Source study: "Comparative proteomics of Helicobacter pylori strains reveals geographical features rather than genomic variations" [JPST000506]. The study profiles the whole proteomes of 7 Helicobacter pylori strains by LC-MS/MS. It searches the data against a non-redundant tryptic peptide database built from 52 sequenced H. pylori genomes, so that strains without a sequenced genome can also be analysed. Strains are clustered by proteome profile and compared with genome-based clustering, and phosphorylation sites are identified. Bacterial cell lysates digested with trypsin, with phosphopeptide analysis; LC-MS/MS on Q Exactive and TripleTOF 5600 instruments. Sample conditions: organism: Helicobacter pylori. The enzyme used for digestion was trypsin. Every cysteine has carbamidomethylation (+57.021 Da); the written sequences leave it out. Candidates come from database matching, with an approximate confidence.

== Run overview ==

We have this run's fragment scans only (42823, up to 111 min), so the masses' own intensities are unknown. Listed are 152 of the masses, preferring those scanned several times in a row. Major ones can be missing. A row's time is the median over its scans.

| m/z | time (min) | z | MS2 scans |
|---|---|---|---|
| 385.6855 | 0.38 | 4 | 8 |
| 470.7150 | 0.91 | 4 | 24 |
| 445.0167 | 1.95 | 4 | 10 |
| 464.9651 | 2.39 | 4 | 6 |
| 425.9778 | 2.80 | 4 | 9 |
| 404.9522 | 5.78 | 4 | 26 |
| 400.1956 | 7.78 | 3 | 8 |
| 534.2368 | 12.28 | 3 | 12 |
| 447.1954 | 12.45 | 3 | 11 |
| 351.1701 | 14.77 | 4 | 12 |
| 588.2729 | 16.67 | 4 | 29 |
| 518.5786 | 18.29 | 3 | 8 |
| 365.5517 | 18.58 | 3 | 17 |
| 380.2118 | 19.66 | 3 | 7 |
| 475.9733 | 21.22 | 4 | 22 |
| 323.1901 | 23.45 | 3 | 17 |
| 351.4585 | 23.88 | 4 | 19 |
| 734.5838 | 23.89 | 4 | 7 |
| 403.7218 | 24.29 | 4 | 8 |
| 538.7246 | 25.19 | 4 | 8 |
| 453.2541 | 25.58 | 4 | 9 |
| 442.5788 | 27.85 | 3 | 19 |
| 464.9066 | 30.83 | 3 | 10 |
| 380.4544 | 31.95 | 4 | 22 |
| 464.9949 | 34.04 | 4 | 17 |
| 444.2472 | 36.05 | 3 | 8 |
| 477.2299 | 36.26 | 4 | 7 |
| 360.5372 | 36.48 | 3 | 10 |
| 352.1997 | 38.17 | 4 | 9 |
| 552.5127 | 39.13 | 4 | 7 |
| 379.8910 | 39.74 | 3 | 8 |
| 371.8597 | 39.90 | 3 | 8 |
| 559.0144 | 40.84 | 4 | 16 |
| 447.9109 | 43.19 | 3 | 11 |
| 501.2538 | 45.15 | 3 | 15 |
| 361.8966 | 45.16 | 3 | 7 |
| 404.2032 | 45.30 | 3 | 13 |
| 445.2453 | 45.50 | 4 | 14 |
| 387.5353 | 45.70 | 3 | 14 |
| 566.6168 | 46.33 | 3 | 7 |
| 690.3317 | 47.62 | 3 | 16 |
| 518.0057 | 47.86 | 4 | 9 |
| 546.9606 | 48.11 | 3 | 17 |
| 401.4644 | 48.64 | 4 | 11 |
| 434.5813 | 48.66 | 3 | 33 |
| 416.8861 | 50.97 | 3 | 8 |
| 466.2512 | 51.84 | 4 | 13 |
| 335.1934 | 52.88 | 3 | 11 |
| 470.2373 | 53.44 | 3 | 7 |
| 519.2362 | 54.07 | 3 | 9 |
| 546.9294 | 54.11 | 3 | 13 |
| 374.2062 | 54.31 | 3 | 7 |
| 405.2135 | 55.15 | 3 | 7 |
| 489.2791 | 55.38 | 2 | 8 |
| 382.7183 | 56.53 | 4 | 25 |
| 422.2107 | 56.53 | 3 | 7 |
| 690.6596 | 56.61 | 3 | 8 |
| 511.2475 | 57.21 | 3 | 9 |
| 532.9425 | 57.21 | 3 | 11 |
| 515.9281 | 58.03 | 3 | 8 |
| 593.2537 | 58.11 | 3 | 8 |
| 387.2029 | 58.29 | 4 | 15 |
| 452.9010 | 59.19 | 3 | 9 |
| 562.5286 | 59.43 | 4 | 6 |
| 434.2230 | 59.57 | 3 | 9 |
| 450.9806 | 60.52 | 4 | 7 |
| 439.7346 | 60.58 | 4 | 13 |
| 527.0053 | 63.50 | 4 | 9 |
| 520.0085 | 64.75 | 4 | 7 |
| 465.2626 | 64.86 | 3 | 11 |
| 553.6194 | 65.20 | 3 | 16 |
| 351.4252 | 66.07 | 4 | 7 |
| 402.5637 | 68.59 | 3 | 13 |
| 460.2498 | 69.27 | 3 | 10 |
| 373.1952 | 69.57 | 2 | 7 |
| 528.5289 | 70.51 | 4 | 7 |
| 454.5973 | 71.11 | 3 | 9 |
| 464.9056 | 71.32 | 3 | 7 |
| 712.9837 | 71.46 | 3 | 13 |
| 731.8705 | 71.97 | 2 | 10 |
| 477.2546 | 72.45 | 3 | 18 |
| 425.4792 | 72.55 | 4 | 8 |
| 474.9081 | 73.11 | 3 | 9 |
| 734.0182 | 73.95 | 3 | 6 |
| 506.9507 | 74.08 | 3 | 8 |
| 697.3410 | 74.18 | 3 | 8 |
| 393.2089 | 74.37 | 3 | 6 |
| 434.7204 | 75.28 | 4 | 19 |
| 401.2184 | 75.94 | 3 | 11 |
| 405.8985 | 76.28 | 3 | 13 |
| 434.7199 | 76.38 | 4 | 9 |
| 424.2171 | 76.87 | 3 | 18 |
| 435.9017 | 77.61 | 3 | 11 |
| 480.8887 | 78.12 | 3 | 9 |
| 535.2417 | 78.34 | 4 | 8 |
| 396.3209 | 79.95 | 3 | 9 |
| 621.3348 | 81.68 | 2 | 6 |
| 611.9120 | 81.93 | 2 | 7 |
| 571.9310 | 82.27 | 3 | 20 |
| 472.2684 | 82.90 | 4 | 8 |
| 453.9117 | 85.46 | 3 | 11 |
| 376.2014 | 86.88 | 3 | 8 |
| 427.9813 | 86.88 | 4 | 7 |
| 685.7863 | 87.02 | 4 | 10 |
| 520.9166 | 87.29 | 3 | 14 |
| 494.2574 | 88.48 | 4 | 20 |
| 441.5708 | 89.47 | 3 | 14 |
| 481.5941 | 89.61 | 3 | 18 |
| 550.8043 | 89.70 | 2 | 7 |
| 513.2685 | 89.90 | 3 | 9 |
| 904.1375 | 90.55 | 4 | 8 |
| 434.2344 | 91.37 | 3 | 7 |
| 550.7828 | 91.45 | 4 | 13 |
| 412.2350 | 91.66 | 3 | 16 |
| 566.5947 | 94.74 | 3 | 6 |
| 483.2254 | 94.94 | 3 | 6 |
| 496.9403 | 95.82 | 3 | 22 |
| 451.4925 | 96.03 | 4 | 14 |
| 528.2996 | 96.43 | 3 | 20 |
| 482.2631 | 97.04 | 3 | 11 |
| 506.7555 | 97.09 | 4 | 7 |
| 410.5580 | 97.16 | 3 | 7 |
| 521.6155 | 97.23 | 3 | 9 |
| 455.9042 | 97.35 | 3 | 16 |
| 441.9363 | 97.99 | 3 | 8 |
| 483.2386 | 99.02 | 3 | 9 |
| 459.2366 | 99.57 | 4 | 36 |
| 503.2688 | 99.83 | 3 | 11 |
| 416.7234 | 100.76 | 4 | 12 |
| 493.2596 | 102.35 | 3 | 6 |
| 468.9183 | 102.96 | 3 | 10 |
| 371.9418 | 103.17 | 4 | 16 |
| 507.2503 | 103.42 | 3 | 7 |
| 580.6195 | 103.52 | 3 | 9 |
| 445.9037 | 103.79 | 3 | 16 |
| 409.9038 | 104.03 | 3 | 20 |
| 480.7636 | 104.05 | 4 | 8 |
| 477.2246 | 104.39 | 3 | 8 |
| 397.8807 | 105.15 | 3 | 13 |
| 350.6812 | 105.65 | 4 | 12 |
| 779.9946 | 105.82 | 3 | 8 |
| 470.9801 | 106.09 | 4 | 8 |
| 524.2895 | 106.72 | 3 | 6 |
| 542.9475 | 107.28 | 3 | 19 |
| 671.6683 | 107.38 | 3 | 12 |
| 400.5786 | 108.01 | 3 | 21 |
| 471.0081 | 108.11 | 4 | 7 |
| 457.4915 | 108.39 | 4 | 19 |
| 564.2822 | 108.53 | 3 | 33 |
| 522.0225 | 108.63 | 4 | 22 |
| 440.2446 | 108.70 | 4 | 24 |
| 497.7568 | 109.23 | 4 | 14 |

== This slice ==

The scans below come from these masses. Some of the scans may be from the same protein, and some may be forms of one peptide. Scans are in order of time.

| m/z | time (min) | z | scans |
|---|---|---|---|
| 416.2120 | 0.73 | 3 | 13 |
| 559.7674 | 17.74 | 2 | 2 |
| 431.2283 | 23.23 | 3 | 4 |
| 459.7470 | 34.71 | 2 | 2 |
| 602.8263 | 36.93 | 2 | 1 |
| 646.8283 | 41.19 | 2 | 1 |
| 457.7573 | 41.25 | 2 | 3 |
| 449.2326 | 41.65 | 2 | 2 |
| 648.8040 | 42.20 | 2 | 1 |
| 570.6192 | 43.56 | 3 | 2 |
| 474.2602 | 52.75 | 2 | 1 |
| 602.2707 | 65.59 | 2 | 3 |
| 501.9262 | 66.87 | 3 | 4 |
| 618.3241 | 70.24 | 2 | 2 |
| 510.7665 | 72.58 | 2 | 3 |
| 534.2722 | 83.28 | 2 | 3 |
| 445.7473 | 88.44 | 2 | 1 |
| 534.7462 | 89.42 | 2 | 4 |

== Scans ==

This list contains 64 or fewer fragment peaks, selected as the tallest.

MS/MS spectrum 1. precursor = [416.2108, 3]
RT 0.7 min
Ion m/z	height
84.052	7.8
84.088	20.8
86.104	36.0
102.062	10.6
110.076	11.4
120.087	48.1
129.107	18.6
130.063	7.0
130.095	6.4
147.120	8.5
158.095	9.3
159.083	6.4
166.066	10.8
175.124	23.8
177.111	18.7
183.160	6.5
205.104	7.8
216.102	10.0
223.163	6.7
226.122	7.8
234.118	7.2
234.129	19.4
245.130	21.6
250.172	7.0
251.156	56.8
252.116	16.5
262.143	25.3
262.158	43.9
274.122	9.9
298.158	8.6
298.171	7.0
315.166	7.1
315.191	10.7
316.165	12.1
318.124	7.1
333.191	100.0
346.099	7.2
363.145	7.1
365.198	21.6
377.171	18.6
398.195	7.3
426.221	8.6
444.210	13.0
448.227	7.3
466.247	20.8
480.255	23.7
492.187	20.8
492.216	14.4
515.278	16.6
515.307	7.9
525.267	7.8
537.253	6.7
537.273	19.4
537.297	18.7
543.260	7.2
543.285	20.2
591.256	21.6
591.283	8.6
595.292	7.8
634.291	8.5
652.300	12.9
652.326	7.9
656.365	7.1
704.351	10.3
Interpreted peaks:
* 262.143 = y2
* 377.171 = y3
* 492.187 = y4
* 591.256 = y5
* 704.351 = y6
* 315.166 = b3
* 444.210 = b4
* 543.285 = b5
* 656.365 = b6
* 525.267 = b5-H2O
Suggested sequence: KADEVIVDDDK
Chance of being right: 99%
Alternatives: nothing close
Protein: Peptide methionine sulfoxide reductase MsrA/MsrB (msrAB, O25011)

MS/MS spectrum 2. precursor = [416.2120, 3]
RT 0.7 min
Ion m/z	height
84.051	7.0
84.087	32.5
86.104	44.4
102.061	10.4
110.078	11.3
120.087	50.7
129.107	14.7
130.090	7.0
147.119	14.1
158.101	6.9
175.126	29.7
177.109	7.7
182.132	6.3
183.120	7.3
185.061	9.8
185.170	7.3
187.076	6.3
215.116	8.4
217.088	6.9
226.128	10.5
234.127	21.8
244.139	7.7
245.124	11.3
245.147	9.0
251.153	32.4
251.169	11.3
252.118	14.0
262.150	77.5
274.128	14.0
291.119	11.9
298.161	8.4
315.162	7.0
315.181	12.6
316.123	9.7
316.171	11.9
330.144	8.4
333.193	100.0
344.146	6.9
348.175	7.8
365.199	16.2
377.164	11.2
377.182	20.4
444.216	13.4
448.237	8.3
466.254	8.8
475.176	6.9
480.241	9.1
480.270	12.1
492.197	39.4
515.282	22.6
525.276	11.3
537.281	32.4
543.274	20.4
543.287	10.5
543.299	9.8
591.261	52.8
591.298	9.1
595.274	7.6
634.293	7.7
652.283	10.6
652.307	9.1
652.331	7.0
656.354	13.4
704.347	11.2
The same precursor as scan 1 and at about the same time. Recurring here: scan 1's b3, b4, b5, b6, y3, y4, y5 and y6.
Interpreted peaks:
* 377.164 = y3
* 492.197 = y4
* 591.261 = y5
* 704.347 = y6
* 315.162 = b3
* 444.216 = b4
* 543.274 = b5
* 656.354 = b6
* 475.176 = y4-NH3
* 182.132 = b2-H2O
* 525.276 = b5-H2O
* 515.282 = a5
Suggested sequence: KADEVIVDDDK
Chance of being right: 99%
Alternatives: nothing close
Protein: Peptide methionine sulfoxide reductase MsrA/MsrB (msrAB, O25011)

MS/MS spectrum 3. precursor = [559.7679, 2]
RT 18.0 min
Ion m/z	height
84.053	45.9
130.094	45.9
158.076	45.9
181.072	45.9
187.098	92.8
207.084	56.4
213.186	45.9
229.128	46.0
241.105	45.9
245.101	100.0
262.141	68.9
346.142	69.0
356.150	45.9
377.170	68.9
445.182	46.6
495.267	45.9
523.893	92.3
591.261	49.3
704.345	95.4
Compared with scan 1, this peptide measures about 128.09 Da lighter. The peaks in common include that scan's y2, y3, y5 and y6.
Interpreted peaks:
* 262.141 = y2
* 377.170 = y3
* 591.261 = y5
* 704.345 = y6
Suggested sequence: ADEVIVDDDK
Chance of being right: 90%
Alternatives: nothing close
Protein: Peptide methionine sulfoxide reductase MsrA/MsrB (msrAB, O25011)

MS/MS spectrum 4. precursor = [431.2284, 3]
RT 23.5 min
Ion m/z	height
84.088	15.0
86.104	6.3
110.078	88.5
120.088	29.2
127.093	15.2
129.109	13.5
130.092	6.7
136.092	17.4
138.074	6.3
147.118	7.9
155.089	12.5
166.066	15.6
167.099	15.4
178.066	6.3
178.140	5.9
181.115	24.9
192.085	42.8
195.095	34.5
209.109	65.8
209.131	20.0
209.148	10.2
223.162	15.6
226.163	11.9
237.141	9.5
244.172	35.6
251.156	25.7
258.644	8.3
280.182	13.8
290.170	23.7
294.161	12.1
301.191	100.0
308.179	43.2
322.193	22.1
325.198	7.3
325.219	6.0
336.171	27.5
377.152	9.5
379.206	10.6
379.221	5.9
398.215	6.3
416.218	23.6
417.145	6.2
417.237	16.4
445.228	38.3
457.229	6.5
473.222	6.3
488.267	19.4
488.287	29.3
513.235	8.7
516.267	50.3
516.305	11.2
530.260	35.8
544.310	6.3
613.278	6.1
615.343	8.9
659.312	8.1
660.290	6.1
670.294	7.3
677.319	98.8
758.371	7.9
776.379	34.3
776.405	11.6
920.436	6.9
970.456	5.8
Interpreted peaks:
* 244.172 = y2
* 301.191 = y3
* 416.218 = y4
* 530.260 = y5
* 677.319 = y6
* 776.405 = y7
* 457.229 = y8^2
* 970.456 = y9
* 322.193 = b3
* 379.206 = b4
* 516.267 = b5
* 258.644 = b5^2
* 615.343 = b6
* 308.179 = b6^2
* 513.235 = y5-NH3
* 659.312 = y6-H2O
* 660.290 = y6-NH3
* 758.371 = y7-H2O
Suggested sequence: AHLGHVFNDGPK
Chance of being right: 99%
Alternatives: nothing close
Protein: Peptide methionine sulfoxide reductase MsrA/MsrB (msrAB, O25011)

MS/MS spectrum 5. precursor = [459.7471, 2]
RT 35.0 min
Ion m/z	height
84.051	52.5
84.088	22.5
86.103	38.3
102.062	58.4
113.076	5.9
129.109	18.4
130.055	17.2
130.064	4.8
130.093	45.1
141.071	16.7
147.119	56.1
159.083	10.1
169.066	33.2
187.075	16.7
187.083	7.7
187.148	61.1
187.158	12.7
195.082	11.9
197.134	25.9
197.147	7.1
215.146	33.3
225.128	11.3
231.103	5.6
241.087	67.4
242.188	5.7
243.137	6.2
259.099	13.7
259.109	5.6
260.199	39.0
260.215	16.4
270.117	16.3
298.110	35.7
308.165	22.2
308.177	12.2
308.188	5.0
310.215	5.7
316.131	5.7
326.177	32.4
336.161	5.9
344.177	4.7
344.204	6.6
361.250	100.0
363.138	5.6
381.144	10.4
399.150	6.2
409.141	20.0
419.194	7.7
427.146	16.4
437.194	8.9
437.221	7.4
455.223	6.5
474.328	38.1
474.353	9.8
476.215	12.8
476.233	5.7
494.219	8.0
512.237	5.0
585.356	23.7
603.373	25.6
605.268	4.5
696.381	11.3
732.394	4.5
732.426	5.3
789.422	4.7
Interpreted peaks:
* 260.199 = y2
* 361.250 = y3
* 474.328 = y4
* 603.373 = y5
* 732.426 = y6
* 789.422 = y7
* 187.075 = b2
* 242.188 = y2-H2O
* 585.356 = y5-H2O
* 298.110 = b3-H2O
* 427.146 = b4-H2O
Suggested sequence: EGEEITIK
Chance of being right: 99%
Alternatives: nothing close
Protein: Isocitrate dehydrogenase [NADP] (icd, P56063)

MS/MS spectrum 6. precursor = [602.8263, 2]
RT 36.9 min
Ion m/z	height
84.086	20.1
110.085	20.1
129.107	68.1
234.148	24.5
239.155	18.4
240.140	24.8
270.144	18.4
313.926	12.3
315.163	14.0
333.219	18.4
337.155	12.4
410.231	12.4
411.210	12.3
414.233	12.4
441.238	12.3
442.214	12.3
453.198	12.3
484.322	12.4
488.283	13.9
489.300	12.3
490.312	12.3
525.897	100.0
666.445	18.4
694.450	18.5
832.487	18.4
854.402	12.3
Interpreted peaks:
* 234.148 = y2
* 333.219 = y3
* 489.300 = y5
* 832.487 = y8
Suggested sequence: EKDTLEGVVSK
Chance of being right: 80%
Alternatives: nothing close
Protein: Sodium/glutamate symporter (B0X41_01960, A0AB36KDE1), if the peptide is right

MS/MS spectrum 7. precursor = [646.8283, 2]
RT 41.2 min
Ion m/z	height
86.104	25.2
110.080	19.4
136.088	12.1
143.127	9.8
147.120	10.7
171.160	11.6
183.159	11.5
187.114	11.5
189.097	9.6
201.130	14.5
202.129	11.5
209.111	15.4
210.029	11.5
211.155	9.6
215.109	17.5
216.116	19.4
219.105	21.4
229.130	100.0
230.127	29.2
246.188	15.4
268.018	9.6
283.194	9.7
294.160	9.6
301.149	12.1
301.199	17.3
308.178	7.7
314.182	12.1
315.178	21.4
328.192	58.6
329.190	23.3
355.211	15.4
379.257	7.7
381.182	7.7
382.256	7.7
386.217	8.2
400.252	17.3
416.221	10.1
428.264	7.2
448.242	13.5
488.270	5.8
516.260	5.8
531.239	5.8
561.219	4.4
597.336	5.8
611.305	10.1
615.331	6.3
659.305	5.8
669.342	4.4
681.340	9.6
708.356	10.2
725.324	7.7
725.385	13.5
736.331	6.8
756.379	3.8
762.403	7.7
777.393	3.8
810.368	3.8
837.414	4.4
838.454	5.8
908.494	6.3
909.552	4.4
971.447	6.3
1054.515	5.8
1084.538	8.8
Interpreted peaks: no assignments
Suggested sequence: no peptide assigned

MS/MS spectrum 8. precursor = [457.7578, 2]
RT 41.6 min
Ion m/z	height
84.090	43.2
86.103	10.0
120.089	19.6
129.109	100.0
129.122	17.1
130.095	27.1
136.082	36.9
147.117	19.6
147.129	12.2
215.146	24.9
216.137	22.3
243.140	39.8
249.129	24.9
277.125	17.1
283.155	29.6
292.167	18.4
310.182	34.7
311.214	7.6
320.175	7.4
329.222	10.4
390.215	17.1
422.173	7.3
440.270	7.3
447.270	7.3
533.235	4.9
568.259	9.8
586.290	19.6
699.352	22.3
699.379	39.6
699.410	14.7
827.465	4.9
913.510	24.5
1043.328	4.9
Interpreted peaks:
* 147.117 = y1
* 310.182 = y2
* 586.290 = y4
* 699.379 = y5
* 827.465 = y6
* 216.137 = b2
* 329.222 = b3
* 292.167 = y2-H2O
* 311.214 = b3-H2O
Suggested sequence: SKIEFYK
Chance of being right: 98%
Alternatives: nothing close
Protein: Small ribosomal subunit protein bS6 (rpsF, P56013)

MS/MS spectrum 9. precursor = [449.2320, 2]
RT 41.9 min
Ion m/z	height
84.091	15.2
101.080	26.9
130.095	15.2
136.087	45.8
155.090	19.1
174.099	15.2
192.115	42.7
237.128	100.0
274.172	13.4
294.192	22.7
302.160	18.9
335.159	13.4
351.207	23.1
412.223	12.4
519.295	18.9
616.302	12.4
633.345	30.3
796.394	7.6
Interpreted peaks:
* 351.207 = y3
* 519.295 = y5
* 633.345 = y6
* 796.394 = y7
* 616.302 = y6-NH3
* 237.128 = a2
Suggested sequence: TYNAPGFK
Chance of being right: 99%
Alternatives: nothing close
Protein: Outer membrane protein (HPATCC43504_01106, A0AAD1G3Q6)

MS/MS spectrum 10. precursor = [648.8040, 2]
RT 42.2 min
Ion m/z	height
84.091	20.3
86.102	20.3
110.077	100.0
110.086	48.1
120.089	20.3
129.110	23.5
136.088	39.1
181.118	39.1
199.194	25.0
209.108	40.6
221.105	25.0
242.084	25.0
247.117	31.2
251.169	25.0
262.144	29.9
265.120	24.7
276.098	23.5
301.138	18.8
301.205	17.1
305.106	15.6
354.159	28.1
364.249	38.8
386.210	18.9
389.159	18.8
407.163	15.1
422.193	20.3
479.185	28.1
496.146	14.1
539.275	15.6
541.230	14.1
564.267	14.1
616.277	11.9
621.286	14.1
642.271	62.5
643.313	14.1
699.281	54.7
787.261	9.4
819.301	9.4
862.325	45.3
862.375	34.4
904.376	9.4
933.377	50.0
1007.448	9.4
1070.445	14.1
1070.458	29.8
Interpreted peaks:
* 262.144 = y2
* 479.185 = y4
* 699.281 = y6
* 862.325 = y7
* 933.377 = y8
* 1070.445 = y9
Suggested sequence: ILHAYGYGCDK
Chance of being right: 99%
Alternatives: nothing close
Protein: 7-cyano-7-deazaguanine synthase (queC, A0A086RTZ9)

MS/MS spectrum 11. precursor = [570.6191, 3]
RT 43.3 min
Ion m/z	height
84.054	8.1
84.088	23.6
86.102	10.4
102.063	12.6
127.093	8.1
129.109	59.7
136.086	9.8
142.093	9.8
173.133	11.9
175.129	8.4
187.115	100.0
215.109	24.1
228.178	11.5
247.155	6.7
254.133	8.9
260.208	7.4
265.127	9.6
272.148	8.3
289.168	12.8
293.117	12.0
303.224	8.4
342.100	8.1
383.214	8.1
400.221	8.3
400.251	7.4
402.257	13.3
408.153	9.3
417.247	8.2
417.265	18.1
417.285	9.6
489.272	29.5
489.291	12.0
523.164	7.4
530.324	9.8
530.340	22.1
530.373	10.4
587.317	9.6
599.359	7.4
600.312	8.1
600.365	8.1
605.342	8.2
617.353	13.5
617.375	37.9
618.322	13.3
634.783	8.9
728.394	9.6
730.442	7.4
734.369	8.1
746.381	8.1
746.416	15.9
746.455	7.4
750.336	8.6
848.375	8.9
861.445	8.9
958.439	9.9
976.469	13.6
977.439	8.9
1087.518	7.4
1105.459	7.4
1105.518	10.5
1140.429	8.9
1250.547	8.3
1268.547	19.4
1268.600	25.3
Interpreted peaks:
* 530.340 = y4
* 617.375 = y5
* 746.416 = y6
* 861.445 = y7
* 976.469 = y8
* 1105.518 = y9
* 1268.600 = y10
* 634.783 = y10^2
* 734.369 = b6
* 599.359 = y5-H2O
* 728.394 = y6-H2O
* 1087.518 = y9-H2O
* 1250.547 = y10-H2O
* 587.317 = b5-H2O
* 523.164 = internal YEDD
Suggested sequence: DVVKYEDDESLNRK
Chance of being right: 99%
Alternatives: nothing close
Protein: Peptide methionine sulfoxide reductase MsrA/MsrB (msrAB, O25011)

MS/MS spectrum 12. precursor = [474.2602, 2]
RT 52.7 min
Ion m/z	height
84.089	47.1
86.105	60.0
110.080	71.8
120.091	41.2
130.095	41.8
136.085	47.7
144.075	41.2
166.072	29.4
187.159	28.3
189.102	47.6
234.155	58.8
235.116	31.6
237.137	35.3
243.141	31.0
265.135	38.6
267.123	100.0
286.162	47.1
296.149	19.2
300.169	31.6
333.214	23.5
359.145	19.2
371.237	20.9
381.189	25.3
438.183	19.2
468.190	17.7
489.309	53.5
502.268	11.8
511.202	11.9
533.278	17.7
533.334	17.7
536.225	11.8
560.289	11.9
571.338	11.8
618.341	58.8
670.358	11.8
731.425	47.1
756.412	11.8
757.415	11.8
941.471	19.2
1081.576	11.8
Interpreted peaks:
* 333.214 = y3
* 489.309 = y5
* 618.341 = y6
* 731.425 = y7
Suggested sequence: DTLEGVVSK
Chance of being right: 90%
Alternatives: nothing close
Protein: Sodium/glutamate symporter (B0X41_01960, A0AB36KDE1)

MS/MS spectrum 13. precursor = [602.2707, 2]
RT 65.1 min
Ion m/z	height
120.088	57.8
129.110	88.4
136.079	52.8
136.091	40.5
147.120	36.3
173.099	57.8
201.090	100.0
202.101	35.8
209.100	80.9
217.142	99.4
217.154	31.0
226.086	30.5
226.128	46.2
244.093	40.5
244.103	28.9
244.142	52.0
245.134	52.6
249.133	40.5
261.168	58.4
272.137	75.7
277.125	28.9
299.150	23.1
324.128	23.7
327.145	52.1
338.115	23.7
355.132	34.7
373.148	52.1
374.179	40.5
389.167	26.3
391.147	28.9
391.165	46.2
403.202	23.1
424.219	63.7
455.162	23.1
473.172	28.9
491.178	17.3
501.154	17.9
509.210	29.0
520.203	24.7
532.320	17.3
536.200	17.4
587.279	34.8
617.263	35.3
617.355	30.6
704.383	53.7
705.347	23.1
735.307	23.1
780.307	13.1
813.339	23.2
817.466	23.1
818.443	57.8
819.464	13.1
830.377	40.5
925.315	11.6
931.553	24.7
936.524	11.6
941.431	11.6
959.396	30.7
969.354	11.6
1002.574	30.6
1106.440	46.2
Interpreted peaks:
* 424.219 = y3
* 587.279 = y4
* 830.377 = y6
* 959.396 = y7
* 617.263 = b5
* 780.307 = b6
* 813.339 = y6-NH3
Suggested sequence: PFENEYYNK
Chance of being right: 50%
Alternatives: nothing close
Protein: Peptide methionine sulfoxide reductase MsrA/MsrB (msrAB, O25011), if the peptide is right

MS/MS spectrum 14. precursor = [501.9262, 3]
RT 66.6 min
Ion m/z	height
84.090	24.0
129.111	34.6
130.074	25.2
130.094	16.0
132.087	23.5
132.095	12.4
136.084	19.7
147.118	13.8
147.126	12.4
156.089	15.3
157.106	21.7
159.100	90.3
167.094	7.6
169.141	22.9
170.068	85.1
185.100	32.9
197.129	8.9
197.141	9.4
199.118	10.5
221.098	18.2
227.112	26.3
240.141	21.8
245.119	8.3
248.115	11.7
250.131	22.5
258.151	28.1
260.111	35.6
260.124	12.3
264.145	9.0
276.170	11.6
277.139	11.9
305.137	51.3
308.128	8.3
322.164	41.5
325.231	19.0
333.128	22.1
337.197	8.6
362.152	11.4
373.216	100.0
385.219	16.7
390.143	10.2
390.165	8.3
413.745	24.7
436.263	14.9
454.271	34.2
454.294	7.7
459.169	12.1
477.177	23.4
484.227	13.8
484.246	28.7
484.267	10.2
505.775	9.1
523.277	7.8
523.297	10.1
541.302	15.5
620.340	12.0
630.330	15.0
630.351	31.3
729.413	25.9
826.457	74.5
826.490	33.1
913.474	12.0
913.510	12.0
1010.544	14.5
Interpreted peaks:
* 630.351 = y5
* 729.413 = y6
* 826.457 = y7
* 413.745 = y7^2
* 913.510 = y8
* 1010.544 = y9
* 505.775 = y9^2
* 484.246 = y4-H2O
Suggested sequence: WYGSPSPVKEPEK
Chance of being right: 90%
Alternatives: nothing close
Protein: Isocitrate dehydrogenase [NADP] (icd, P56063) (or a close relative)

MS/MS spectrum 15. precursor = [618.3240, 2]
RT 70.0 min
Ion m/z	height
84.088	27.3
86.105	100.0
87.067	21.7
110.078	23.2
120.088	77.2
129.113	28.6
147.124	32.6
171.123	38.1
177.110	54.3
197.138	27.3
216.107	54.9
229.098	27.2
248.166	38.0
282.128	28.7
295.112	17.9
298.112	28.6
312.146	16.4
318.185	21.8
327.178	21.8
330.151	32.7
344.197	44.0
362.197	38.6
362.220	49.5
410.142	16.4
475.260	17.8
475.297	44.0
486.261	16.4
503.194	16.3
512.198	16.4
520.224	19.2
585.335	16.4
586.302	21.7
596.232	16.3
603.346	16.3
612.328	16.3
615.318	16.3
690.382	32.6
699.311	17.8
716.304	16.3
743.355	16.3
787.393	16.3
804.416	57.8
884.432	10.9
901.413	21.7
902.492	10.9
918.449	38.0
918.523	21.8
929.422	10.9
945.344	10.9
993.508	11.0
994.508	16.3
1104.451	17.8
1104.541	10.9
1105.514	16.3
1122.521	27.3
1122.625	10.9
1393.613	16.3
Interpreted peaks:
* 362.197 = y3
* 603.346 = y5
* 690.382 = y6
* 804.416 = y7
* 918.449 = y8
* 318.185 = b3
* 344.197 = y3-H2O
* 585.335 = y5-H2O
* 787.393 = y7-NH3
* 1104.541 = y10-H2O
* 1105.514 = y10-NH3
* 743.355 = b7-H2O
Suggested sequence: IGFNNSQINTK
Chance of being right: 99%
Alternatives: nothing close
Protein: Outer membrane protein (HPATCC43504_01106, A0AAD1G3Q6)

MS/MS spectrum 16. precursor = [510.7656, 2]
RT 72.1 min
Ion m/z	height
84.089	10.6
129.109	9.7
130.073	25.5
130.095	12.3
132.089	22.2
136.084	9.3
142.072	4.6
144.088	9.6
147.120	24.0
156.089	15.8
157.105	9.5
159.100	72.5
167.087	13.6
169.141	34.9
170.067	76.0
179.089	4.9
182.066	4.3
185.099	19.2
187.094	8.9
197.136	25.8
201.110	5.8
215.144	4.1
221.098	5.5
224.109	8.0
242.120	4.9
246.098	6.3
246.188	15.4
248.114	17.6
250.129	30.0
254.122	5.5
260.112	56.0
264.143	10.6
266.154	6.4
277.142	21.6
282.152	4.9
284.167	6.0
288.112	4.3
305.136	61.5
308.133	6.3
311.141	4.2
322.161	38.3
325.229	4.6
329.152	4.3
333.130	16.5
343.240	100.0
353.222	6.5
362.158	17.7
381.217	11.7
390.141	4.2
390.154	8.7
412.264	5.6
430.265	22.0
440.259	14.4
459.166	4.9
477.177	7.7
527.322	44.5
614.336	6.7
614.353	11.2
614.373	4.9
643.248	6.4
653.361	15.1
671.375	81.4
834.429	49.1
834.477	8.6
Interpreted peaks:
* 343.240 = y3
* 430.265 = y4
* 527.322 = y5
* 614.353 = y6
* 671.375 = y7
* 834.429 = y8
* 653.361 = y7-H2O
* 322.161 = a2
* 381.217 = internal PSPV
Suggested sequence: WYGSPSPVK
Chance of being right: 99%
Alternatives: nothing close
Protein: Isocitrate dehydrogenase [NADP] (icd, P56063)

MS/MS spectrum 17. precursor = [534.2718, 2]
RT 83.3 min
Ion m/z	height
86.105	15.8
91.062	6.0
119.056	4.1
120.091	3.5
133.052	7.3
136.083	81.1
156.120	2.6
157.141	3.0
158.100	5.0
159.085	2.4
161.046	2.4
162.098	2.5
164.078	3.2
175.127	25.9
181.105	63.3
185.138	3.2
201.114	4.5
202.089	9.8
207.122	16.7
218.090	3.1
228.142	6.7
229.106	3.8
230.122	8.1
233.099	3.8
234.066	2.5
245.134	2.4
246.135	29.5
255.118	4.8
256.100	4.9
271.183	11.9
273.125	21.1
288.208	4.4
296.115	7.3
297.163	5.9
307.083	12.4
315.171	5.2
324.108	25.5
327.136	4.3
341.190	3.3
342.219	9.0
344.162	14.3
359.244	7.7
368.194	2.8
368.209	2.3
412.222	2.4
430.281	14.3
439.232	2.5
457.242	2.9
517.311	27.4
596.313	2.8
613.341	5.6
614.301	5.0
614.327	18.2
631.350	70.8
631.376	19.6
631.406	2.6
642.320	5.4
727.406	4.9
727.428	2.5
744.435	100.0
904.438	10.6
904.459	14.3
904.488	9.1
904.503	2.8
Interpreted peaks:
* 288.208 = y2
* 359.244 = y3
* 430.281 = y4
* 517.311 = y5
* 631.350 = y6
* 744.435 = y7
* 904.459 = y8
* 342.219 = y3-NH3
* 613.341 = y6-H2O
* 614.327 = y6-NH3
* 727.406 = y7-NH3
Suggested sequence: YCINSAALR
Chance of being right: 99%
Alternatives: nothing close
Protein: Peptide methionine sulfoxide reductase MsrA/MsrB (msrAB, O25011)

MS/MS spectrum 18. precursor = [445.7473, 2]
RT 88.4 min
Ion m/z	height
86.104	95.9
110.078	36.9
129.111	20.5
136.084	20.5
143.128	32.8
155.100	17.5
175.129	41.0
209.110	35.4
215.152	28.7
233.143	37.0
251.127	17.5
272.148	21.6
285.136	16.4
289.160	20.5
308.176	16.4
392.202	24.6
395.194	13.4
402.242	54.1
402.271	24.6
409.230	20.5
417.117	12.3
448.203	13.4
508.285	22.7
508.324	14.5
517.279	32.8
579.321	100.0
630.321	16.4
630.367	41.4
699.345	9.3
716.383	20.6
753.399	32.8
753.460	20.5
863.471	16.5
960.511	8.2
Interpreted peaks:
* 289.160 = y2
* 402.242 = y3
* 517.279 = y4
* 630.367 = y5
* 699.345 = b6-NH3
Suggested sequence: M[+15.9949]LLDINR
Chance of being right: 98%
Alternatives: nothing close
Protein: Cytochrome c oxidase accessory protein CcoG (ccoG, A0AAW9KPD9)

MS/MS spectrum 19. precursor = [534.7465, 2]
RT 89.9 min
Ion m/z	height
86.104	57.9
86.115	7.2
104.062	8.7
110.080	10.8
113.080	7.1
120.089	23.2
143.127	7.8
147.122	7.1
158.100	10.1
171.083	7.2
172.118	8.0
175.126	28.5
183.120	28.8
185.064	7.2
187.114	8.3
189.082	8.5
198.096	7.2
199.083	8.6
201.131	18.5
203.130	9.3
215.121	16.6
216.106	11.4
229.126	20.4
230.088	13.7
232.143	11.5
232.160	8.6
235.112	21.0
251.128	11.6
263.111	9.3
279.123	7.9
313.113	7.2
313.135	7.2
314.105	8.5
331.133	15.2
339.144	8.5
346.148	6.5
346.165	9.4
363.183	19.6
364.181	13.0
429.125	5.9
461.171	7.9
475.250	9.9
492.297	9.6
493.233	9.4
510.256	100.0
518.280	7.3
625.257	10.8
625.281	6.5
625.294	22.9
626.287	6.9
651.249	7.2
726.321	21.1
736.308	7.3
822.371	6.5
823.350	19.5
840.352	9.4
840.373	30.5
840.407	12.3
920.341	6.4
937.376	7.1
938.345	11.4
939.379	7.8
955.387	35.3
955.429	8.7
Interpreted peaks:
* 232.143 = y2
* 363.183 = y3
* 510.256 = y4
* 625.281 = y5
* 726.321 = y6
* 840.373 = y7
* 955.387 = y8
* 346.148 = y3-NH3
* 493.233 = y4-NH3
* 822.371 = y7-H2O
* 823.350 = y7-NH3
* 937.376 = y8-H2O
Suggested sequence: LDNTDFMGR
Chance of being right: 99%
Alternatives: nothing close
Protein: RNA-binding protein (EGM89_01780, A0AB74KNA1)

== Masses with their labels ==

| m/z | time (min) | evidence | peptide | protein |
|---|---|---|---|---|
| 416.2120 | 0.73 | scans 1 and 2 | KADEVIVDDDK | msrAB |
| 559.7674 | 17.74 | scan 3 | ADEVIVDDDK | msrAB |
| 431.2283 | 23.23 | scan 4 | AHLGHVFNDGPK | msrAB |
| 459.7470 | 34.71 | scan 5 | EGEEITIK | icd |
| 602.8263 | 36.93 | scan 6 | EKDTLEGVVSK (uncertain) | Sodium/glutamate symporter (A0AB36KDE1), if the peptide is right |
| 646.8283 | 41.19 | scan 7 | not assigned | - |
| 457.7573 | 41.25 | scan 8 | SKIEFYK | rpsF |
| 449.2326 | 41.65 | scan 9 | TYNAPGFK | Outer membrane protein (A0AAD1G3Q6) |
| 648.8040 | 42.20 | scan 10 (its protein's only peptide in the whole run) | ILHAYGYGCDK | queC (rests on one peptide) |
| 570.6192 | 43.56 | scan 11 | DVVKYEDDESLNRK | msrAB |
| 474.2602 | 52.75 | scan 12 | DTLEGVVSK | Sodium/glutamate symporter (A0AB36KDE1) |
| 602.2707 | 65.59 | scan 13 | PFENEYYNK (uncertain) | msrAB, if the peptide is right |
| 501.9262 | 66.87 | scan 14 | WYGSPSPVKEPEK | icd (or a close relative) |
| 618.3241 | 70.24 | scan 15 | IGFNNSQINTK | Outer membrane protein (A0AAD1G3Q6) |
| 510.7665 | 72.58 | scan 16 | WYGSPSPVK | icd |
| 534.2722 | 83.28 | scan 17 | YCINSAALR | msrAB |
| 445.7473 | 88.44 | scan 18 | M[+15.9949]LLDINR | ccoG |
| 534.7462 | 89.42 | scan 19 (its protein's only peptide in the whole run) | LDNTDFMGR | RNA-binding protein (A0AB74KNA1) (rests on one peptide) |

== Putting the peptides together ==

- Scans 1, 2, 3, 4, 11 and 17: 5 peptides of Peptide methionine sulfoxide reductase MsrA/MsrB (msrAB, O25011). These scans cover residues 190-200, 275-288, 299-310 and 317-325 of its 359 residues. Scan 13 may belong here too.
- Scans 5, 14 and 16: 3 peptides of Isocitrate dehydrogenase [NADP] (icd, P56063). These scans cover residues 13-20 and 143-155 of its 425 residues. 1 of the peptides could also come from a close relative.
- Scans 9 and 15: 2 peptides of Outer membrane protein (HPATCC43504_01106, A0AAD1G3Q6). These scans cover residues 63-73 and 290-297 of its 538 residues.